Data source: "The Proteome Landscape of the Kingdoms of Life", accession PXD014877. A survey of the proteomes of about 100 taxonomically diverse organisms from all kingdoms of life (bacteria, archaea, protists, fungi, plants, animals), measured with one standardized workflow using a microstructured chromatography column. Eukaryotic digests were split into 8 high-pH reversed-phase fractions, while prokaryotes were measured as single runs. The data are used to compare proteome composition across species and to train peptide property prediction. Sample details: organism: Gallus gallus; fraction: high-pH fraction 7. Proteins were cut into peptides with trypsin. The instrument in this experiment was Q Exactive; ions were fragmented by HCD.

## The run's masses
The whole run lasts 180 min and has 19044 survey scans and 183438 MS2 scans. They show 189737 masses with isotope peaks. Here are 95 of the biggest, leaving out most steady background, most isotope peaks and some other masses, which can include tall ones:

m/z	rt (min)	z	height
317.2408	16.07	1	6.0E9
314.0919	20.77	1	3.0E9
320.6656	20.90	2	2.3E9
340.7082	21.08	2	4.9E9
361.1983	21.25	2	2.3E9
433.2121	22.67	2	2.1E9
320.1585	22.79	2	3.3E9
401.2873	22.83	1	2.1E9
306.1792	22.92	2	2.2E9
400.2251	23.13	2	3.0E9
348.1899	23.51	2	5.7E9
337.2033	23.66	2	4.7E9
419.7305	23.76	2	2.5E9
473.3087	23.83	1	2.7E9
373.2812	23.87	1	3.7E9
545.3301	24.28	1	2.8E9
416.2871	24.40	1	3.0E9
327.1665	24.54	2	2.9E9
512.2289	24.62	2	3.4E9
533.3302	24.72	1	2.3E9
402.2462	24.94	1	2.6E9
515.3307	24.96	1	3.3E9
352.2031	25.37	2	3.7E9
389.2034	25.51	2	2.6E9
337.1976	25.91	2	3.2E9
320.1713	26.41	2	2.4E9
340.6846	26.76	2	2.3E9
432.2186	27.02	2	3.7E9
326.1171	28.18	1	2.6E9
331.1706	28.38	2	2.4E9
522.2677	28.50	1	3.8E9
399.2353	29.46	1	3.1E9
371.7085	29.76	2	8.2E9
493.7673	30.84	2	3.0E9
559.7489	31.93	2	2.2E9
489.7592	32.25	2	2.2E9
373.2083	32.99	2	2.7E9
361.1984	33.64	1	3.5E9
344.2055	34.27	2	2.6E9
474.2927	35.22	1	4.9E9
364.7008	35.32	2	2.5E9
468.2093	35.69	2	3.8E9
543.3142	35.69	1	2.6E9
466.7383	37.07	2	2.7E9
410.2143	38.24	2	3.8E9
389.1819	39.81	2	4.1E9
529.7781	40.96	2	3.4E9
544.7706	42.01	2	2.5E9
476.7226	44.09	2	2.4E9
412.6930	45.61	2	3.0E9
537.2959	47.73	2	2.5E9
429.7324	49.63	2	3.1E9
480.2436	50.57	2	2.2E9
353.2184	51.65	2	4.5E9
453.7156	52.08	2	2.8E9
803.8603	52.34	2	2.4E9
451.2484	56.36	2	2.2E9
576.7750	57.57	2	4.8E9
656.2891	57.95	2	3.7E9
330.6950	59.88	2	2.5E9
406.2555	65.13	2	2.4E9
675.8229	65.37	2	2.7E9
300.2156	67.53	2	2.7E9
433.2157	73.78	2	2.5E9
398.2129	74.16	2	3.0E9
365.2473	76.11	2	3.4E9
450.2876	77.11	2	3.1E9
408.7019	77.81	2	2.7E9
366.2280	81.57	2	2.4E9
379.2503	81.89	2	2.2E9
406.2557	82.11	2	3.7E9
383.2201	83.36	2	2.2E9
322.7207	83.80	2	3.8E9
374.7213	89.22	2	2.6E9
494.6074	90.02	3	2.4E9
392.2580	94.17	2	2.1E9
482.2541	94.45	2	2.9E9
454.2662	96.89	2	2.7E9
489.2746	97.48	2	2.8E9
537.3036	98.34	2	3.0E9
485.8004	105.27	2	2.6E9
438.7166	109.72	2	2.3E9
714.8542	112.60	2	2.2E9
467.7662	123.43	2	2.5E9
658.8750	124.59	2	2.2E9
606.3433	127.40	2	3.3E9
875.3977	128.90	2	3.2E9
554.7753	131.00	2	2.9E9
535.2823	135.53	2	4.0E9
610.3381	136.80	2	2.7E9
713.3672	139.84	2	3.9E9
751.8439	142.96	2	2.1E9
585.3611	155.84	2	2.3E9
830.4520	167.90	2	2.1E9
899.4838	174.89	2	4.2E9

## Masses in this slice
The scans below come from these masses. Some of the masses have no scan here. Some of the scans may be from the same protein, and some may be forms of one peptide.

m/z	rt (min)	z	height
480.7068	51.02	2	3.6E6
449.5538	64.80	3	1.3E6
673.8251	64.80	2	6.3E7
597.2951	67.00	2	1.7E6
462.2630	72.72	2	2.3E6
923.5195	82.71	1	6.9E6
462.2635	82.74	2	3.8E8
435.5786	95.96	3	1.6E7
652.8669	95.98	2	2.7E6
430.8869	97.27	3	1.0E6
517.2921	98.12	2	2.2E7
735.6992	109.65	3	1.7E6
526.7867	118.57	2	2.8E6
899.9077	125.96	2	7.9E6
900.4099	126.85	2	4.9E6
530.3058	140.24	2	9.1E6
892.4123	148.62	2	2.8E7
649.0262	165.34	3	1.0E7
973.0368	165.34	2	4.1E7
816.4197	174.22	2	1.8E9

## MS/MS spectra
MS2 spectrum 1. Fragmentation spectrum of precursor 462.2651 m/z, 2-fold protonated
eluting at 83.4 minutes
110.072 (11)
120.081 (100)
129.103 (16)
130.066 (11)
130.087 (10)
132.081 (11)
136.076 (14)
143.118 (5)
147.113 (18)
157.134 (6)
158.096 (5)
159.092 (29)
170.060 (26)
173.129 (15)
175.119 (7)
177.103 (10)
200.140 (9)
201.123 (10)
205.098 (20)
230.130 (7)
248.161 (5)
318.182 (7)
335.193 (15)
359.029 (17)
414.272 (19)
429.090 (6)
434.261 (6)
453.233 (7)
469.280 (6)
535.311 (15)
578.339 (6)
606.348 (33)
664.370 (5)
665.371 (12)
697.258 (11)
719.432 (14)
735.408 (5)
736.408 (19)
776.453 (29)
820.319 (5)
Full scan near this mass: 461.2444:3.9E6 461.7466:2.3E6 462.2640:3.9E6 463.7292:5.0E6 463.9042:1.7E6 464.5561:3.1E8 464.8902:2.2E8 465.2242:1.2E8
Plausible peptides: {"FGLATVSTK": "very strong, 99%"}
Source protein: SAP domain-containing ribonucleoprotein (SARNP, A0A8V1A3K2)
Peaks accounted for:
- imm F, 120.081
- y6, 606.348
- y8, 776.453
- b2, 205.098
- y1, 147.113
- y1-H2O, 129.103
- y3, 335.193
- internal TV-CO, 173.129
- y5, 535.311
- y7, 719.432
- internal TV, 201.123
- y1-NH3, 130.087
- a2, 177.103
- b3, 318.182
- y4, 434.261
- y2, 248.161

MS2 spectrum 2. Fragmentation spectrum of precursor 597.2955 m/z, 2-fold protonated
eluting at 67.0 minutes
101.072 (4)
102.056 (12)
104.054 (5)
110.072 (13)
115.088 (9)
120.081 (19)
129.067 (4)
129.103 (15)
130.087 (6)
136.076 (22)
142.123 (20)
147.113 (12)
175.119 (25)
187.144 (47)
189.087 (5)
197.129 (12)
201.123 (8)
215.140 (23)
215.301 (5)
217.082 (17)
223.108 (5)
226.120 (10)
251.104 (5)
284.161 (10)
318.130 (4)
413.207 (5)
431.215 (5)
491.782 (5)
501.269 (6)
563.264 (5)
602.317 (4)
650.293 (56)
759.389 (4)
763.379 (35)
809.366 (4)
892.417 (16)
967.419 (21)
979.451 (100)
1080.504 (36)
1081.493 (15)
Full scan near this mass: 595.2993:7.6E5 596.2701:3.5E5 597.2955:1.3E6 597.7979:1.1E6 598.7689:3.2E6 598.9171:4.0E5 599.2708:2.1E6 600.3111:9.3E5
Plausible peptides: {"ITSEISQMER": "very strong, 99%"}
Source protein: SAP domain-containing ribonucleoprotein (SARNP, A0A8V1A3K2)
Peaks accounted for:
- y8, 979.451
- y5, 650.293
- a2, 187.144
- y9, 1080.504
- y6, 763.379
- y1, 175.119
- b2, 215.140
- internal SE, 217.082
- y7, 892.417
- b2-H2O, 197.129
- imm E, 102.056
- b3-H2O, 284.161
- internal IS, 201.123
- y4, 563.264
- b4-H2O, 413.207
- imm M, 104.054
- b4, 431.215
- internal TS, 189.087
- internal TSE, 318.130
- imm Q, 101.072
- b7, 759.389

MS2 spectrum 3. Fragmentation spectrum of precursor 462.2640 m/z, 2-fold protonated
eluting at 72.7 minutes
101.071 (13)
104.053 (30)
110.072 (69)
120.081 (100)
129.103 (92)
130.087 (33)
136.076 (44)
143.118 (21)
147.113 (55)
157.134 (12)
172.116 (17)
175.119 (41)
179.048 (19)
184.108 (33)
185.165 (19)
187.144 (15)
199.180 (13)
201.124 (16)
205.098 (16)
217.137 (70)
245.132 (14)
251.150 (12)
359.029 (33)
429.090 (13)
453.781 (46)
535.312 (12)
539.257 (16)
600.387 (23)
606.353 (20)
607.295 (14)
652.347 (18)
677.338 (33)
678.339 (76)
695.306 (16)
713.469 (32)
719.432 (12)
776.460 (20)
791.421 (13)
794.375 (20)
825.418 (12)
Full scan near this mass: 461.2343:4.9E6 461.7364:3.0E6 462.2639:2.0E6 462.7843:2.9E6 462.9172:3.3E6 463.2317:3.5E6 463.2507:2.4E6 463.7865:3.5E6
The same precursor as scan 1, but 11 min earlier. The peaks in common include scan 1's b2, y1, y5, y6, y7 and y8.
Plausible peptides: {"FGLATVSTK": "very strong, 99%"}
Source protein: SAP domain-containing ribonucleoprotein (SARNP, A0A8V1A3K2)
Peaks accounted for:
- imm F, 120.081
- y1-H2O, 129.103
- y1, 147.113
- y1-NH3, 130.087
- y6, 606.353
- y8, 776.460
- b2, 205.098
- y5, 535.312
- y7, 719.432

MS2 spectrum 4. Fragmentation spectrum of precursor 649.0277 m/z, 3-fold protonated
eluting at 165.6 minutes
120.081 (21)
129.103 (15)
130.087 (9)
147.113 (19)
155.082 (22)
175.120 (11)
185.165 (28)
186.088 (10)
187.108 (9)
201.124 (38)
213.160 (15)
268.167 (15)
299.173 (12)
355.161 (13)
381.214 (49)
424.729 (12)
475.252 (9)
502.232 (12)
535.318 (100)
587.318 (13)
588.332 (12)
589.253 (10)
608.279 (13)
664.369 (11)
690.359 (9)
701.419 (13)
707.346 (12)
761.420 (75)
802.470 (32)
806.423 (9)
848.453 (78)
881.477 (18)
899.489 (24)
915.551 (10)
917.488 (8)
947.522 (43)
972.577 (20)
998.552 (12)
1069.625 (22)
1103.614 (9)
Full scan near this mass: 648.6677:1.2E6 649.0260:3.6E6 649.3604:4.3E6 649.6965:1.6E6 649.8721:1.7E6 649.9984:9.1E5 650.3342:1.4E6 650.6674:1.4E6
Plausible peptides: {"VLGQLTETGVVSPEQFIK": "very strong, 99%"}
Source protein: Glucosamine 6-phosphate N-acetyltransferase (GNPNAT1, A0A8V0ZBU4)
Peaks accounted for:
- y7, 848.453
- y6, 761.420
- y6^2, 381.214
- y8, 947.522
- a2, 185.165
- b9, 899.489
- imm F, 120.081
- y1, 147.113
- b9-H2O, 881.477
- y4^2, 268.167
- b2, 213.160
- y1-H2O, 129.103
- internal PEQ, 355.161
- y7^2, 424.729
- internal PEQF, 502.232
- b10, 998.552
- internal LGQ, 299.173
- y5, 664.369
- internal GQ, 186.088
- internal VS, 187.108
- y10, 1103.614
- y1-NH3, 130.087

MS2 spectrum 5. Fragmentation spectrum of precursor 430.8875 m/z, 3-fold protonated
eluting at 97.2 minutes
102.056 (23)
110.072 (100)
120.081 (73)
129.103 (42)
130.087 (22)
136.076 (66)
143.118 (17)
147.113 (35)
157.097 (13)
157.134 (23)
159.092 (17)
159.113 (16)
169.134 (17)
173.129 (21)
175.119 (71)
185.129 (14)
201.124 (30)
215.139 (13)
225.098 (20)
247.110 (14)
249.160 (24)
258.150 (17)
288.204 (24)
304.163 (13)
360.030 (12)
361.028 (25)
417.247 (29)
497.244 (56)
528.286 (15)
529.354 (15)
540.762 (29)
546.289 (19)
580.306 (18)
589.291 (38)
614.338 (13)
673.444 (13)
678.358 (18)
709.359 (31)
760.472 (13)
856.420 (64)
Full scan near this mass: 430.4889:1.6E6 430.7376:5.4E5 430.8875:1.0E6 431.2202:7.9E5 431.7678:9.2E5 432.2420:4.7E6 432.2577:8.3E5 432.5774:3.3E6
Plausible peptides: {"IPSHFEEYLR": "very strong, 98%"}
Source protein: Interferon gamma receptor 2 (interferon gamma transducer 1) (IFNGR2, A0A1D5PS87)
Peaks accounted for:
- imm H, 110.072
- imm F, 120.081
- y1, 175.119
- imm Y, 136.076
- y6, 856.420
- y7^2, 497.244
- y9^2, 589.291
- y5, 709.359
- y8^2, 540.762
- y2, 288.204
- imm E, 102.056
- internal SH, 225.098
- y4, 580.306

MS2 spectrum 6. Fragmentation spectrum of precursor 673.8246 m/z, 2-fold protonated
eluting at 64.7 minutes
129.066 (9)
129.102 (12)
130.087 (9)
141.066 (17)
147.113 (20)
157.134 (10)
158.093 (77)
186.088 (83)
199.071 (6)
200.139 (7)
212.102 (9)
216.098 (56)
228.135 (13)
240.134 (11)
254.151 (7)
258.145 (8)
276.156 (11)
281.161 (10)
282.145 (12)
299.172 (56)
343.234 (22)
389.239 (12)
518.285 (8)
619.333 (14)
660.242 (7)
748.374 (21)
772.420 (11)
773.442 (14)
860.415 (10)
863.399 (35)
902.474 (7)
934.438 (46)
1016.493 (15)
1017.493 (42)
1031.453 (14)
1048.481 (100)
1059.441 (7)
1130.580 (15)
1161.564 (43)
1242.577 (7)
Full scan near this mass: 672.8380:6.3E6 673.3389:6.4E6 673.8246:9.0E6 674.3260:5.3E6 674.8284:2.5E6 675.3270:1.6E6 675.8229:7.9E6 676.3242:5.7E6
Plausible peptides: {"NALNADETEIEK": "very strong, 99%"}
Source protein: ELMO domain containing 2 (ELMOD2, A0A8V0Y585)
Peaks accounted for:
- y9, 1048.481
- b2, 186.088
- a2, 158.093
- b3, 299.172
- y8, 934.438
- y10, 1161.564
- y7, 863.399
- y6, 748.374
- y1, 147.113
- y9-NH3, 1031.453
- y5, 619.333
- internal LN, 228.135
- y1-H2O, 129.102
- y3, 389.239
- b3-NH3, 282.145
- y2, 276.156
- b3-H2O, 281.161
- y1-NH3, 130.087
- y2-H2O, 258.145
- y4, 518.285
- internal LN-CO, 200.139

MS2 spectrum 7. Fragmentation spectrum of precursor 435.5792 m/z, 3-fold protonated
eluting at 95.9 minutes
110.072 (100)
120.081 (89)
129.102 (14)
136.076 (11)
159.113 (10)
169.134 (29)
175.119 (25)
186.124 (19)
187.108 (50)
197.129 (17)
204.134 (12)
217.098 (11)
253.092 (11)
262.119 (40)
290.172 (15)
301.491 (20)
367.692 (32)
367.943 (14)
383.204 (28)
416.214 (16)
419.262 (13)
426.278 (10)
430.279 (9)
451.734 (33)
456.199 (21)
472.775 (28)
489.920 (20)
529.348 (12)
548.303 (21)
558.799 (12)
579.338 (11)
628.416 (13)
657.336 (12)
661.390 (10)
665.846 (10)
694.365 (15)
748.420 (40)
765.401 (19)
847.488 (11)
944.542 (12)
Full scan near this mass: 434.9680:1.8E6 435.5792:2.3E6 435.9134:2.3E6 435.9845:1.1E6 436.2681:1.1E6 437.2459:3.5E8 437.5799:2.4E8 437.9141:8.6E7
Plausible peptides: {"FNVPVSLESKK[Carbamidomethyl]": "moderate, 70%", "anything else": "very weak, 30%"}
Source protein: SAP domain-containing ribonucleoprotein (SARNP, A0A8V1A3K2), if the peptide is right
Peaks accounted for:
- imm F, 120.081
- y1-NH3, 187.108
- y6, 748.420
- b2, 262.119
- y8^2, 472.775
- y4, 548.303
- y1-H2O, 186.124
- y3, 419.262
- y8, 944.542
- y1, 204.134
- y7, 847.488
- y5, 661.390

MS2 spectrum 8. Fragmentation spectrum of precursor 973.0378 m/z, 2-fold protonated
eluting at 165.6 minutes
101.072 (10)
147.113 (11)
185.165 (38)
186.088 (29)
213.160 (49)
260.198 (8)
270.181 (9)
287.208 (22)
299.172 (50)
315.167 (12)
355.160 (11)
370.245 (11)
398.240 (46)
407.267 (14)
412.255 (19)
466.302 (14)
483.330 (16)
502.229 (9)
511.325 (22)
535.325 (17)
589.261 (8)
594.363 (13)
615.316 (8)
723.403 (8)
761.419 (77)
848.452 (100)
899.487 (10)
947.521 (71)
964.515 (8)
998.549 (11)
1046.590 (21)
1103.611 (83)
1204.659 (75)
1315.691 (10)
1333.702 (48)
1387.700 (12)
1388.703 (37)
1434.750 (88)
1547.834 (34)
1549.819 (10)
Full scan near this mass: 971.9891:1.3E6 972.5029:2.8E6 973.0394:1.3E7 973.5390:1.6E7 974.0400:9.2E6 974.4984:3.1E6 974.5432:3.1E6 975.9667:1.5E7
The same neutral mass as scan 4, in a different charge state and at about the same time. Recurring here: scan 4's b2, b9, b10, y1, y6, y7, y8 and y10.
Plausible peptides: {"VLGQLTETGVVSPEQFIK": "very strong, 99%"}
Source protein: Glucosamine 6-phosphate N-acetyltransferase (GNPNAT1, A0A8V0ZBU4)
Peaks accounted for:
- y7, 848.452
- y13, 1434.750
- y10, 1103.611
- y6, 761.419
- y11, 1204.659
- y8, 947.521
- internal LGQ, 299.172
- b2, 213.160
- y12, 1333.702
- b4, 398.240
- a2, 185.165
- y14, 1547.834
- internal GQ, 186.088
- b5, 511.325
- y9, 1046.590
- internal LGQL, 412.255
- y4, 535.325
- a5, 483.330
- y3, 407.267
- b6-H2O, 594.363
- y1, 147.113
- b10, 998.549
- internal PEQ, 355.160
- a4, 370.245
- imm Q, 101.072
- b9, 899.487
- y12-H2O, 1315.691
- internal PEQF, 502.229
- b3, 270.181
- prec-NH3^2, 964.515
- y2, 260.198
- internal PEQFI, 615.316
- b7-H2O, 723.403

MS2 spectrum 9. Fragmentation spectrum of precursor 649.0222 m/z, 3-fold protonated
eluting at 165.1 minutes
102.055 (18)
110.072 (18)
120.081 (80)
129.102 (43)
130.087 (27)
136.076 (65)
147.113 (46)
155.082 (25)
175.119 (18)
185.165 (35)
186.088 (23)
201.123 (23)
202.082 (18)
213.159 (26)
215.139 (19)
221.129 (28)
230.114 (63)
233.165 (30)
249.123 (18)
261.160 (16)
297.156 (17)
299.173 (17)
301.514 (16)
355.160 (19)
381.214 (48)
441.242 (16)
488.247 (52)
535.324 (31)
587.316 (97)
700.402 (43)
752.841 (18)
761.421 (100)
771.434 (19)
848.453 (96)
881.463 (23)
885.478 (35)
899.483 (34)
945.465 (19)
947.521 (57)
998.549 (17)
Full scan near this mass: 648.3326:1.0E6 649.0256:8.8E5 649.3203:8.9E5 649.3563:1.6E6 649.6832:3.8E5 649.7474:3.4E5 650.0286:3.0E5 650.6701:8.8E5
Same neutral mass as scan 8, at another charge and at about the same time. Recurring here: scan 8's b2, b9, b10, y1, y4, y6, y7 and y8.
Plausible peptides: {"VLGQLTETGVVSPEQFIK": "strong, 90%"}
Source protein: Glucosamine 6-phosphate N-acetyltransferase (GNPNAT1, A0A8V0ZBU4)
Peaks accounted for:
- y6, 761.421
- y7, 848.453
- imm F, 120.081
- y8, 947.521
- y6^2, 381.214
- y1, 147.113
- y1-H2O, 129.102
- a2, 185.165
- b9, 899.483
- y4, 535.324
- internal FI-CO, 233.165
- y1-NH3, 130.087
- b2, 213.159
- internal GQ, 186.088
- internal PEQ, 355.160
- internal LT, 215.139
- imm E, 102.055
- internal LGQ, 299.173
- b10, 998.549
- internal FI, 261.160

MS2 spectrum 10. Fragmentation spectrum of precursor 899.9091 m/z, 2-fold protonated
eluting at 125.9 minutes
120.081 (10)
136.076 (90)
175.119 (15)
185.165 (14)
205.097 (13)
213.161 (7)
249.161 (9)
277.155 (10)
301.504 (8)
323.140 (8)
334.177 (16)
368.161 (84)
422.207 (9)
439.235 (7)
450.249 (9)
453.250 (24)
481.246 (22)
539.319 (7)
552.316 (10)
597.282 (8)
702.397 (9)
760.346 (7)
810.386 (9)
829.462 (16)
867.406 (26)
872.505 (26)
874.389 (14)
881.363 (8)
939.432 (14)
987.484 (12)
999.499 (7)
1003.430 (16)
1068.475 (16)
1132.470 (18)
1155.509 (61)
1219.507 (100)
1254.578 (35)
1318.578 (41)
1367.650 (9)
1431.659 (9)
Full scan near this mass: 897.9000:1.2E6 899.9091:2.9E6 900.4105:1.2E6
Plausible peptides: {"FGYLVSEENYM[Oxidation]FQR": "very strong, 99%"}
Source protein: Glucosamine 6-phosphate N-acetyltransferase (GNPNAT1, A0A8V0ZBU4)
Peaks accounted for:
- y9, 1219.507
- imm Y, 136.076
- b3, 368.161
- y9-CH4SO, 1155.509
- y10, 1318.578
- y10-CH4SO, 1254.578
- a4, 453.250
- b4, 481.246
- y8, 1132.470
- internal GYL, 334.177
- y7, 1003.430
- y8-CH4SO, 1068.475
- y1, 175.119
- y6, 874.389
- y7-CH4SO, 939.432
- internal LV-CO, 185.165
- b2, 205.097
- internal YL, 277.155
- imm F, 120.081
- internal YL-CO, 249.161
- y6-CH4SO, 810.386
- y3, 450.249
- y11, 1431.659
- y4, 597.282
- internal LV, 213.161
- y5, 760.346

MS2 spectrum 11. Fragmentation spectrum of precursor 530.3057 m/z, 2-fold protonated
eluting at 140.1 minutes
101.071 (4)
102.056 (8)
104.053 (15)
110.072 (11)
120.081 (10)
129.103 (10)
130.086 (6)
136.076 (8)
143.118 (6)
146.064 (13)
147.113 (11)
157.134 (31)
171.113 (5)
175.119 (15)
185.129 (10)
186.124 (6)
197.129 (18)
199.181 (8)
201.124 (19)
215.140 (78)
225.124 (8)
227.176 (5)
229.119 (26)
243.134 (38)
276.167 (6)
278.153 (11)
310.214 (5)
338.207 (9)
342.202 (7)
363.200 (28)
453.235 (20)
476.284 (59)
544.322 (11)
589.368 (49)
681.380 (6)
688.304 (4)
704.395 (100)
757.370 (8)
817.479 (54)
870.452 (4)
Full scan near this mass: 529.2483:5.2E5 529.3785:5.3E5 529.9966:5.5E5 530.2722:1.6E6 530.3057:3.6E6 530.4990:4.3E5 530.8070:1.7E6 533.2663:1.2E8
Plausible peptides: {"ELIDILSTR": "very strong, 99%"}
Source protein: Succinyl-CoA:glutarate-CoA transferase (SUGCT, A0A8V0ZBX3)
Peaks accounted for:
- y6, 704.395
- a2, 215.140
- y4, 476.284
- y7, 817.479
- y5, 589.368
- b2, 243.134
- y3, 363.200
- internal ID, 229.119
- b4-H2O, 453.235
- internal LS, 201.124
- y1, 175.119
- b3-H2O, 338.207
- internal LI-CO, 199.181
- a1, 102.056
- b2-H2O, 225.124
- internal LID, 342.202
- y2, 276.167
- internal LI, 227.176

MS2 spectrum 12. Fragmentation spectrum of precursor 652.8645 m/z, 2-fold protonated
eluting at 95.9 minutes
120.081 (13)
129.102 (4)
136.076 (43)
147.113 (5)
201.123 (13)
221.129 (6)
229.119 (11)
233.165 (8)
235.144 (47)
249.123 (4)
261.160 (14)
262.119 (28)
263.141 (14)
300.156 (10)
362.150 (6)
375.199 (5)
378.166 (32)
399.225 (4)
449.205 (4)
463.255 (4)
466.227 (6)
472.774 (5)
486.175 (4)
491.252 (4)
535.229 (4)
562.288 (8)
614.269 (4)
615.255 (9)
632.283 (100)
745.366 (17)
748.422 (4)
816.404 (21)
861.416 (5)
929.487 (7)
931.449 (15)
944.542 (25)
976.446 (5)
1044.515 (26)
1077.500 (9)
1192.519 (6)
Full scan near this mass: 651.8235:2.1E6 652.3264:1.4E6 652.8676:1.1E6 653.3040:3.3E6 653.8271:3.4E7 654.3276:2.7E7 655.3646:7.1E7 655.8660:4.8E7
Plausible peptides: {"FNVPVSLESK[Carbamidomethyl]K": "very weak, 35%", "anything else": "moderate, 65%"}
Source protein: SAP domain-containing ribonucleoprotein (SARNP, A0A8V1A3K2), if the peptide is right
Peaks accounted for:
- b2, 262.119
- y8, 944.542
- imm F, 120.081
- y1, 147.113
- y8^2, 472.774
- y6, 748.422
- y1-H2O, 129.102

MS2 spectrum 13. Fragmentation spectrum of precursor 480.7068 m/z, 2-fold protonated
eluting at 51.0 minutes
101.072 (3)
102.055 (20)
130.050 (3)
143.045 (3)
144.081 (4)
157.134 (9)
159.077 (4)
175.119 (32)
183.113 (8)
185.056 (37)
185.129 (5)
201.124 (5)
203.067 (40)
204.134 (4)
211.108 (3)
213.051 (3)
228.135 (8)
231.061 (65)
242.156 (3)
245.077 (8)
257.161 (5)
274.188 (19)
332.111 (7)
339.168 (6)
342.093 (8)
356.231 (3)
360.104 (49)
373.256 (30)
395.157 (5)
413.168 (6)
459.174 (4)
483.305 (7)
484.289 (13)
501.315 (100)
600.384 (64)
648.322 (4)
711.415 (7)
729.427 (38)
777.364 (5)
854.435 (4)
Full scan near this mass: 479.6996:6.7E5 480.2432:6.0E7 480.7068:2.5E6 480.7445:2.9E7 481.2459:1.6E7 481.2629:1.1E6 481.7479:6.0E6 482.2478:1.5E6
Plausible peptides: unknown
Seems to contain ions of: DDEVQVVR [z=2] - y1 175.119, b2 231.061, y2 274.188, b3 360.104, y3 373.256, b4 459.174, y4 501.315, y5 600.384, y6 729.427

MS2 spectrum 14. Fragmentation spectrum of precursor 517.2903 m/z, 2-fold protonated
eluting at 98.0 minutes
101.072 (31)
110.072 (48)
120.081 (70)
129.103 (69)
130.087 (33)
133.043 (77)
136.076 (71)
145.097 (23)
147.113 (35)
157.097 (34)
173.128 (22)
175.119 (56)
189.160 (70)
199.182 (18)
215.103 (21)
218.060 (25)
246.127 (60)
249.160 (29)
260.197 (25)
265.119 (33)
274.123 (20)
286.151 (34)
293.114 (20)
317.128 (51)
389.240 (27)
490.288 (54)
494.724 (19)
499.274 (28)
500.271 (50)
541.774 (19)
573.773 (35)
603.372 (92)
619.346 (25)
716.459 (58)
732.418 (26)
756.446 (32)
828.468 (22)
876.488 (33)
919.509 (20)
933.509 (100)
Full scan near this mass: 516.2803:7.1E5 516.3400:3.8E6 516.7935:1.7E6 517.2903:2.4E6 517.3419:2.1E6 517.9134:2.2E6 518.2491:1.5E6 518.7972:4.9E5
Plausible peptides: {"LTSELTELK": "weak, 50%", "TSLEITELK": "weak, 45%"}
Different peptides fit this precursor.
Source protein: Bruchpilot, isoform N (brp, A0ACD4DAP6, Drosophila melanogaster), if the peptide is right
Peaks accounted for under the best match:
- y5, 603.372
- y1-H2O, 129.103
- y4, 490.288
- y1, 147.113
- y1-NH3, 130.087
- y3, 389.240
- y6, 732.418
- y2, 260.197

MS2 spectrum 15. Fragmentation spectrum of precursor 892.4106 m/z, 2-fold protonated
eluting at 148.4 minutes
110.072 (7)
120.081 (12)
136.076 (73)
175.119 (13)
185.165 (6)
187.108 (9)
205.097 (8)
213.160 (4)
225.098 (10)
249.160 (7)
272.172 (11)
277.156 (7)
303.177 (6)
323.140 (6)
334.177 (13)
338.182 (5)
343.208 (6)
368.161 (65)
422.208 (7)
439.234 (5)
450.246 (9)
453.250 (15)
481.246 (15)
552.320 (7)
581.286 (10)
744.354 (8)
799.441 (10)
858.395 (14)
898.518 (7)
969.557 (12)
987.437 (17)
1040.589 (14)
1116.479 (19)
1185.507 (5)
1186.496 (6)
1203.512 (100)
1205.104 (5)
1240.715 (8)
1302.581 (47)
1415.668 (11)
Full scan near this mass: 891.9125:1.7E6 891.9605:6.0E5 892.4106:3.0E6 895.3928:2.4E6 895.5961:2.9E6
Plausible peptides: {"FGYLVSEENYMFQR isolated at M+1": "very strong, 99%"}
Source protein: Glucosamine 6-phosphate N-acetyltransferase (GNPNAT1, A0A8V0ZBU4)
Peaks accounted for:
- y9, 1203.512
- imm Y, 136.076
- b3, 368.161
- y10, 1302.581
- y8, 1116.479
- y7, 987.437
- b4, 481.246
- a4, 453.250
- y6, 858.395
- y1, 175.119
- internal GYL, 334.177
- imm F, 120.081
- y11, 1415.668
- y4, 581.286
- internal VS, 187.108
- y3, 450.246
- b2, 205.097
- y5, 744.354
- internal YL, 277.156
- internal YL-CO, 249.160
- internal LV-CO, 185.165
- y2, 303.177
- y9-NH3, 1186.496
- b10-NH3, 1185.507
- internal LV, 213.160

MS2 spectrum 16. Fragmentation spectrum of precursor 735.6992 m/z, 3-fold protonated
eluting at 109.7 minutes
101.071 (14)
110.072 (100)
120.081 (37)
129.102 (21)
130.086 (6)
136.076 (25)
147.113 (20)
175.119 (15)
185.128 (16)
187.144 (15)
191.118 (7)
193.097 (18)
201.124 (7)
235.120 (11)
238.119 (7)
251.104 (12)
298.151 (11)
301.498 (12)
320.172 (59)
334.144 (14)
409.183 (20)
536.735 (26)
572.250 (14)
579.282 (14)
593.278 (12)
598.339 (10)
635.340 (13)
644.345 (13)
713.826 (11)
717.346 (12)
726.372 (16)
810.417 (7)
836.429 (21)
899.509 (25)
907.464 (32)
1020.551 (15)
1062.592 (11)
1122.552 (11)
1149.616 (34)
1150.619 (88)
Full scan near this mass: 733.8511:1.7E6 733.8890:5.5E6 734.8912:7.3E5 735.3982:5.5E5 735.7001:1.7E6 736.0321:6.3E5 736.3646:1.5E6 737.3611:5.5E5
Plausible peptides: {"FATEHPHHDLLAAENFSLR": "strong, 90%"}
Source protein: SH2B adapter protein 3 (SH2B3, A0A8V1A6H5)
Peaks accounted for:
- imm H, 110.072
- imm F, 120.081
- y8, 907.464
- b9^2, 536.735
- y7, 836.429
- y1, 175.119
- y9, 1020.551
- b10^2, 593.278
- a2, 191.118
- y14^2, 810.417

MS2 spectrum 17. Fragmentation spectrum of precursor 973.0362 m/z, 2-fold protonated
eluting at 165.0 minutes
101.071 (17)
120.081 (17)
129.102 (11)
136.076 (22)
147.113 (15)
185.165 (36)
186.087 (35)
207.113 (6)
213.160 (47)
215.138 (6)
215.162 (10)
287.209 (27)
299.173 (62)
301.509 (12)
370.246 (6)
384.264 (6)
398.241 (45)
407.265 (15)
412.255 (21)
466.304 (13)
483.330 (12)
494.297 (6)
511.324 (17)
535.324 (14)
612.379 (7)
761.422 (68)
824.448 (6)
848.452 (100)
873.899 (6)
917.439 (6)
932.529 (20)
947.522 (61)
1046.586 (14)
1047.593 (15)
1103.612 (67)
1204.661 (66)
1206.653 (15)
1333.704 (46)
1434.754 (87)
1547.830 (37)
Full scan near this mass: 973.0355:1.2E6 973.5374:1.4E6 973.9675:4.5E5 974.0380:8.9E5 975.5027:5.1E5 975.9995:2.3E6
Same precursor as scan 8. The peaks in common include scan 8's y7, y8, y9, y10, y11, y12, y13 and y14.
Plausible peptides: {"VLGQLTETGVVSPEQFIK": "very strong, 99%"}
Source protein: Glucosamine 6-phosphate N-acetyltransferase (GNPNAT1, A0A8V0ZBU4)
Peaks accounted for:
- y7, 848.452
- y13, 1434.754
- y6, 761.422
- y10, 1103.612
- y11, 1204.661
- internal LGQ, 299.173
- y8, 947.522
- b2, 213.160
- y12, 1333.704
- b4, 398.241
- y14, 1547.830
- a2, 185.165
- internal GQ, 186.087
- internal LGQL, 412.255
- imm Q, 101.071
- b5, 511.324
- imm F, 120.081
- y9+i, 1047.593
- y1, 147.113
- y3, 407.265
- y4, 535.324
- y9, 1046.586
- a5, 483.330
- y1-H2O, 129.102
- b6, 612.379
- internal LT, 215.138
- a4, 370.246
- b8-H2O, 824.448
- b5-NH3, 494.297

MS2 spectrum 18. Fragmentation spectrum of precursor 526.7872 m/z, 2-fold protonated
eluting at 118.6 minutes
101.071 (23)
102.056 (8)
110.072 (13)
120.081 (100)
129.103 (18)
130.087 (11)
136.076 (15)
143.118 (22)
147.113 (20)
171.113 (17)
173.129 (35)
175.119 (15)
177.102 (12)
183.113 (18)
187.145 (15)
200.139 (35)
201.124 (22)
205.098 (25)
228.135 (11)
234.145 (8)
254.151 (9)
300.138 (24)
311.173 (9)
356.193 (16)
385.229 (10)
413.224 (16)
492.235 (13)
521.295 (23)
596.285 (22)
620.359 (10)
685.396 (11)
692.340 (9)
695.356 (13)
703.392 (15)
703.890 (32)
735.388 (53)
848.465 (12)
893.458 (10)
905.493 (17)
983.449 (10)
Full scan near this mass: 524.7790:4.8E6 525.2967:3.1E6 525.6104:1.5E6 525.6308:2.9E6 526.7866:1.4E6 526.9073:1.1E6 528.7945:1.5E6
Plausible peptides: {"FGLN[Deamidated]VSSLSK": "very strong, 99%"}
Source protein: SAP domain-containing ribonucleoprotein (SARNP, A0A8V1A3K2)
Peaks accounted for:
- imm F, 120.081
- y7, 735.388
- b2, 205.098
- y5, 521.295
- y1, 147.113
- y1-H2O, 129.103
- y9, 905.493
- a2, 177.102
- y8, 848.465
- y1-NH3, 130.087
- y6, 620.359
- y2, 234.145

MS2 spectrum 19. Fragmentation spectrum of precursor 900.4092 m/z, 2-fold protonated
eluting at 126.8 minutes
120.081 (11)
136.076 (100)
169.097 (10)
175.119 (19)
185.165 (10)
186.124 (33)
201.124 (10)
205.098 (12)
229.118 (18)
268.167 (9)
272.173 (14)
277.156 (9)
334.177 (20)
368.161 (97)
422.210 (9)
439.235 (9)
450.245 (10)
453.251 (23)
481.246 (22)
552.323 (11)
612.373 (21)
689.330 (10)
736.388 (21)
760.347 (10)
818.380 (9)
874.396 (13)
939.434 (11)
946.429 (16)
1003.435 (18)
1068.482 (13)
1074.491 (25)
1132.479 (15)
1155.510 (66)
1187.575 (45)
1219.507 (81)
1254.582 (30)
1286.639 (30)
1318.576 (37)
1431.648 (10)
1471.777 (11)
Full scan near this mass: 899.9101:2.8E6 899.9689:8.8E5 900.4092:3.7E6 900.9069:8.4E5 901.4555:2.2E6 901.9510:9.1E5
Plausible peptides: {"FGYLVSEENYM[Oxidation]FQR isolated at M+1": "very strong, 99%"}
Source protein: Glucosamine 6-phosphate N-acetyltransferase (GNPNAT1, A0A8V0ZBU4)
Peaks accounted for:
- imm Y, 136.076
- b3, 368.161
- y9, 1219.507
- y9-CH4SO, 1155.510
- y10, 1318.576
- y10-CH4SO, 1254.582
- a4, 453.251
- b4, 481.246
- internal GYL, 334.177
- y1, 175.119
- y7, 1003.435
- y8, 1132.479
- y6, 874.396
- y8-CH4SO, 1068.482
- b2, 205.098
- imm F, 120.081
- y7-CH4SO, 939.434
- y3, 450.245
- y11, 1431.648
- y5, 760.347
- internal YL, 277.156

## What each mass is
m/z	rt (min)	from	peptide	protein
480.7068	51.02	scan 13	unknown	-
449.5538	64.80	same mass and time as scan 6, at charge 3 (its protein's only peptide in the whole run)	NALNADETEIEK	ELMOD2 (rests on one peptide)
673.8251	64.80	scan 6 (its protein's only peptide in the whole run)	NALNADETEIEK	ELMOD2 (rests on one peptide)
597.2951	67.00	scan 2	ITSEISQMER	SARNP
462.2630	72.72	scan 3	FGLATVSTK	SARNP
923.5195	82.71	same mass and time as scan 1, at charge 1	FGLATVSTK	SARNP
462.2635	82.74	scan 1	FGLATVSTK	SARNP
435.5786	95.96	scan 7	FNVPVSLESKK[Carbamidomethyl] (uncertain)	SARNP, if the peptide is right
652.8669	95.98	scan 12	FNVPVSLESK[Carbamidomethyl]K (only a guess)	SARNP, if the peptide is right
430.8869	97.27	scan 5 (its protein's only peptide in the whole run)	IPSHFEEYLR	IFNGR2 (rests on one peptide)
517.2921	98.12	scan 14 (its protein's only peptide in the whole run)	LTSELTELK (uncertain)	brp, if the peptide is right (rests on one peptide)
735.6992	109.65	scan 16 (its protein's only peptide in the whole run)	FATEHPHHDLLAAENFSLR	SH2B3 (rests on one peptide)
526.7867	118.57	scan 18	FGLN[Deamidated]VSSLSK	SARNP
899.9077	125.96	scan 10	FGYLVSEENYM[Oxidation]FQR	GNPNAT1
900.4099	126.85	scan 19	FGYLVSEENYM[Oxidation]FQR isolated at M+1	GNPNAT1
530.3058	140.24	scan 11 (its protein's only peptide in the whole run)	ELIDILSTR	SUGCT (rests on one peptide)
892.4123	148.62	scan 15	FGYLVSEENYMFQR isolated at M+1	GNPNAT1
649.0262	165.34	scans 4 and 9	VLGQLTETGVVSPEQFIK	GNPNAT1
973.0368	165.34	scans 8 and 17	VLGQLTETGVVSPEQFIK	GNPNAT1
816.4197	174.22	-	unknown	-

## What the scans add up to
- Scans 1, 2, 3 and 18: 3 peptides of SAP domain-containing ribonucleoprotein (SARNP, A0A8V1A3K2). These scans cover residues 93-102, 127-135 and 151-160 of its 245 residues. Scans 7 and 12 may belong here too.
- Scans 4, 8, 9, 10, 15, 17 and 19: 2 peptides of Glucosamine 6-phosphate N-acetyltransferase (GNPNAT1, A0A8V0ZBU4). These scans cover residues 79-96 and 191-204 of its 207 residues.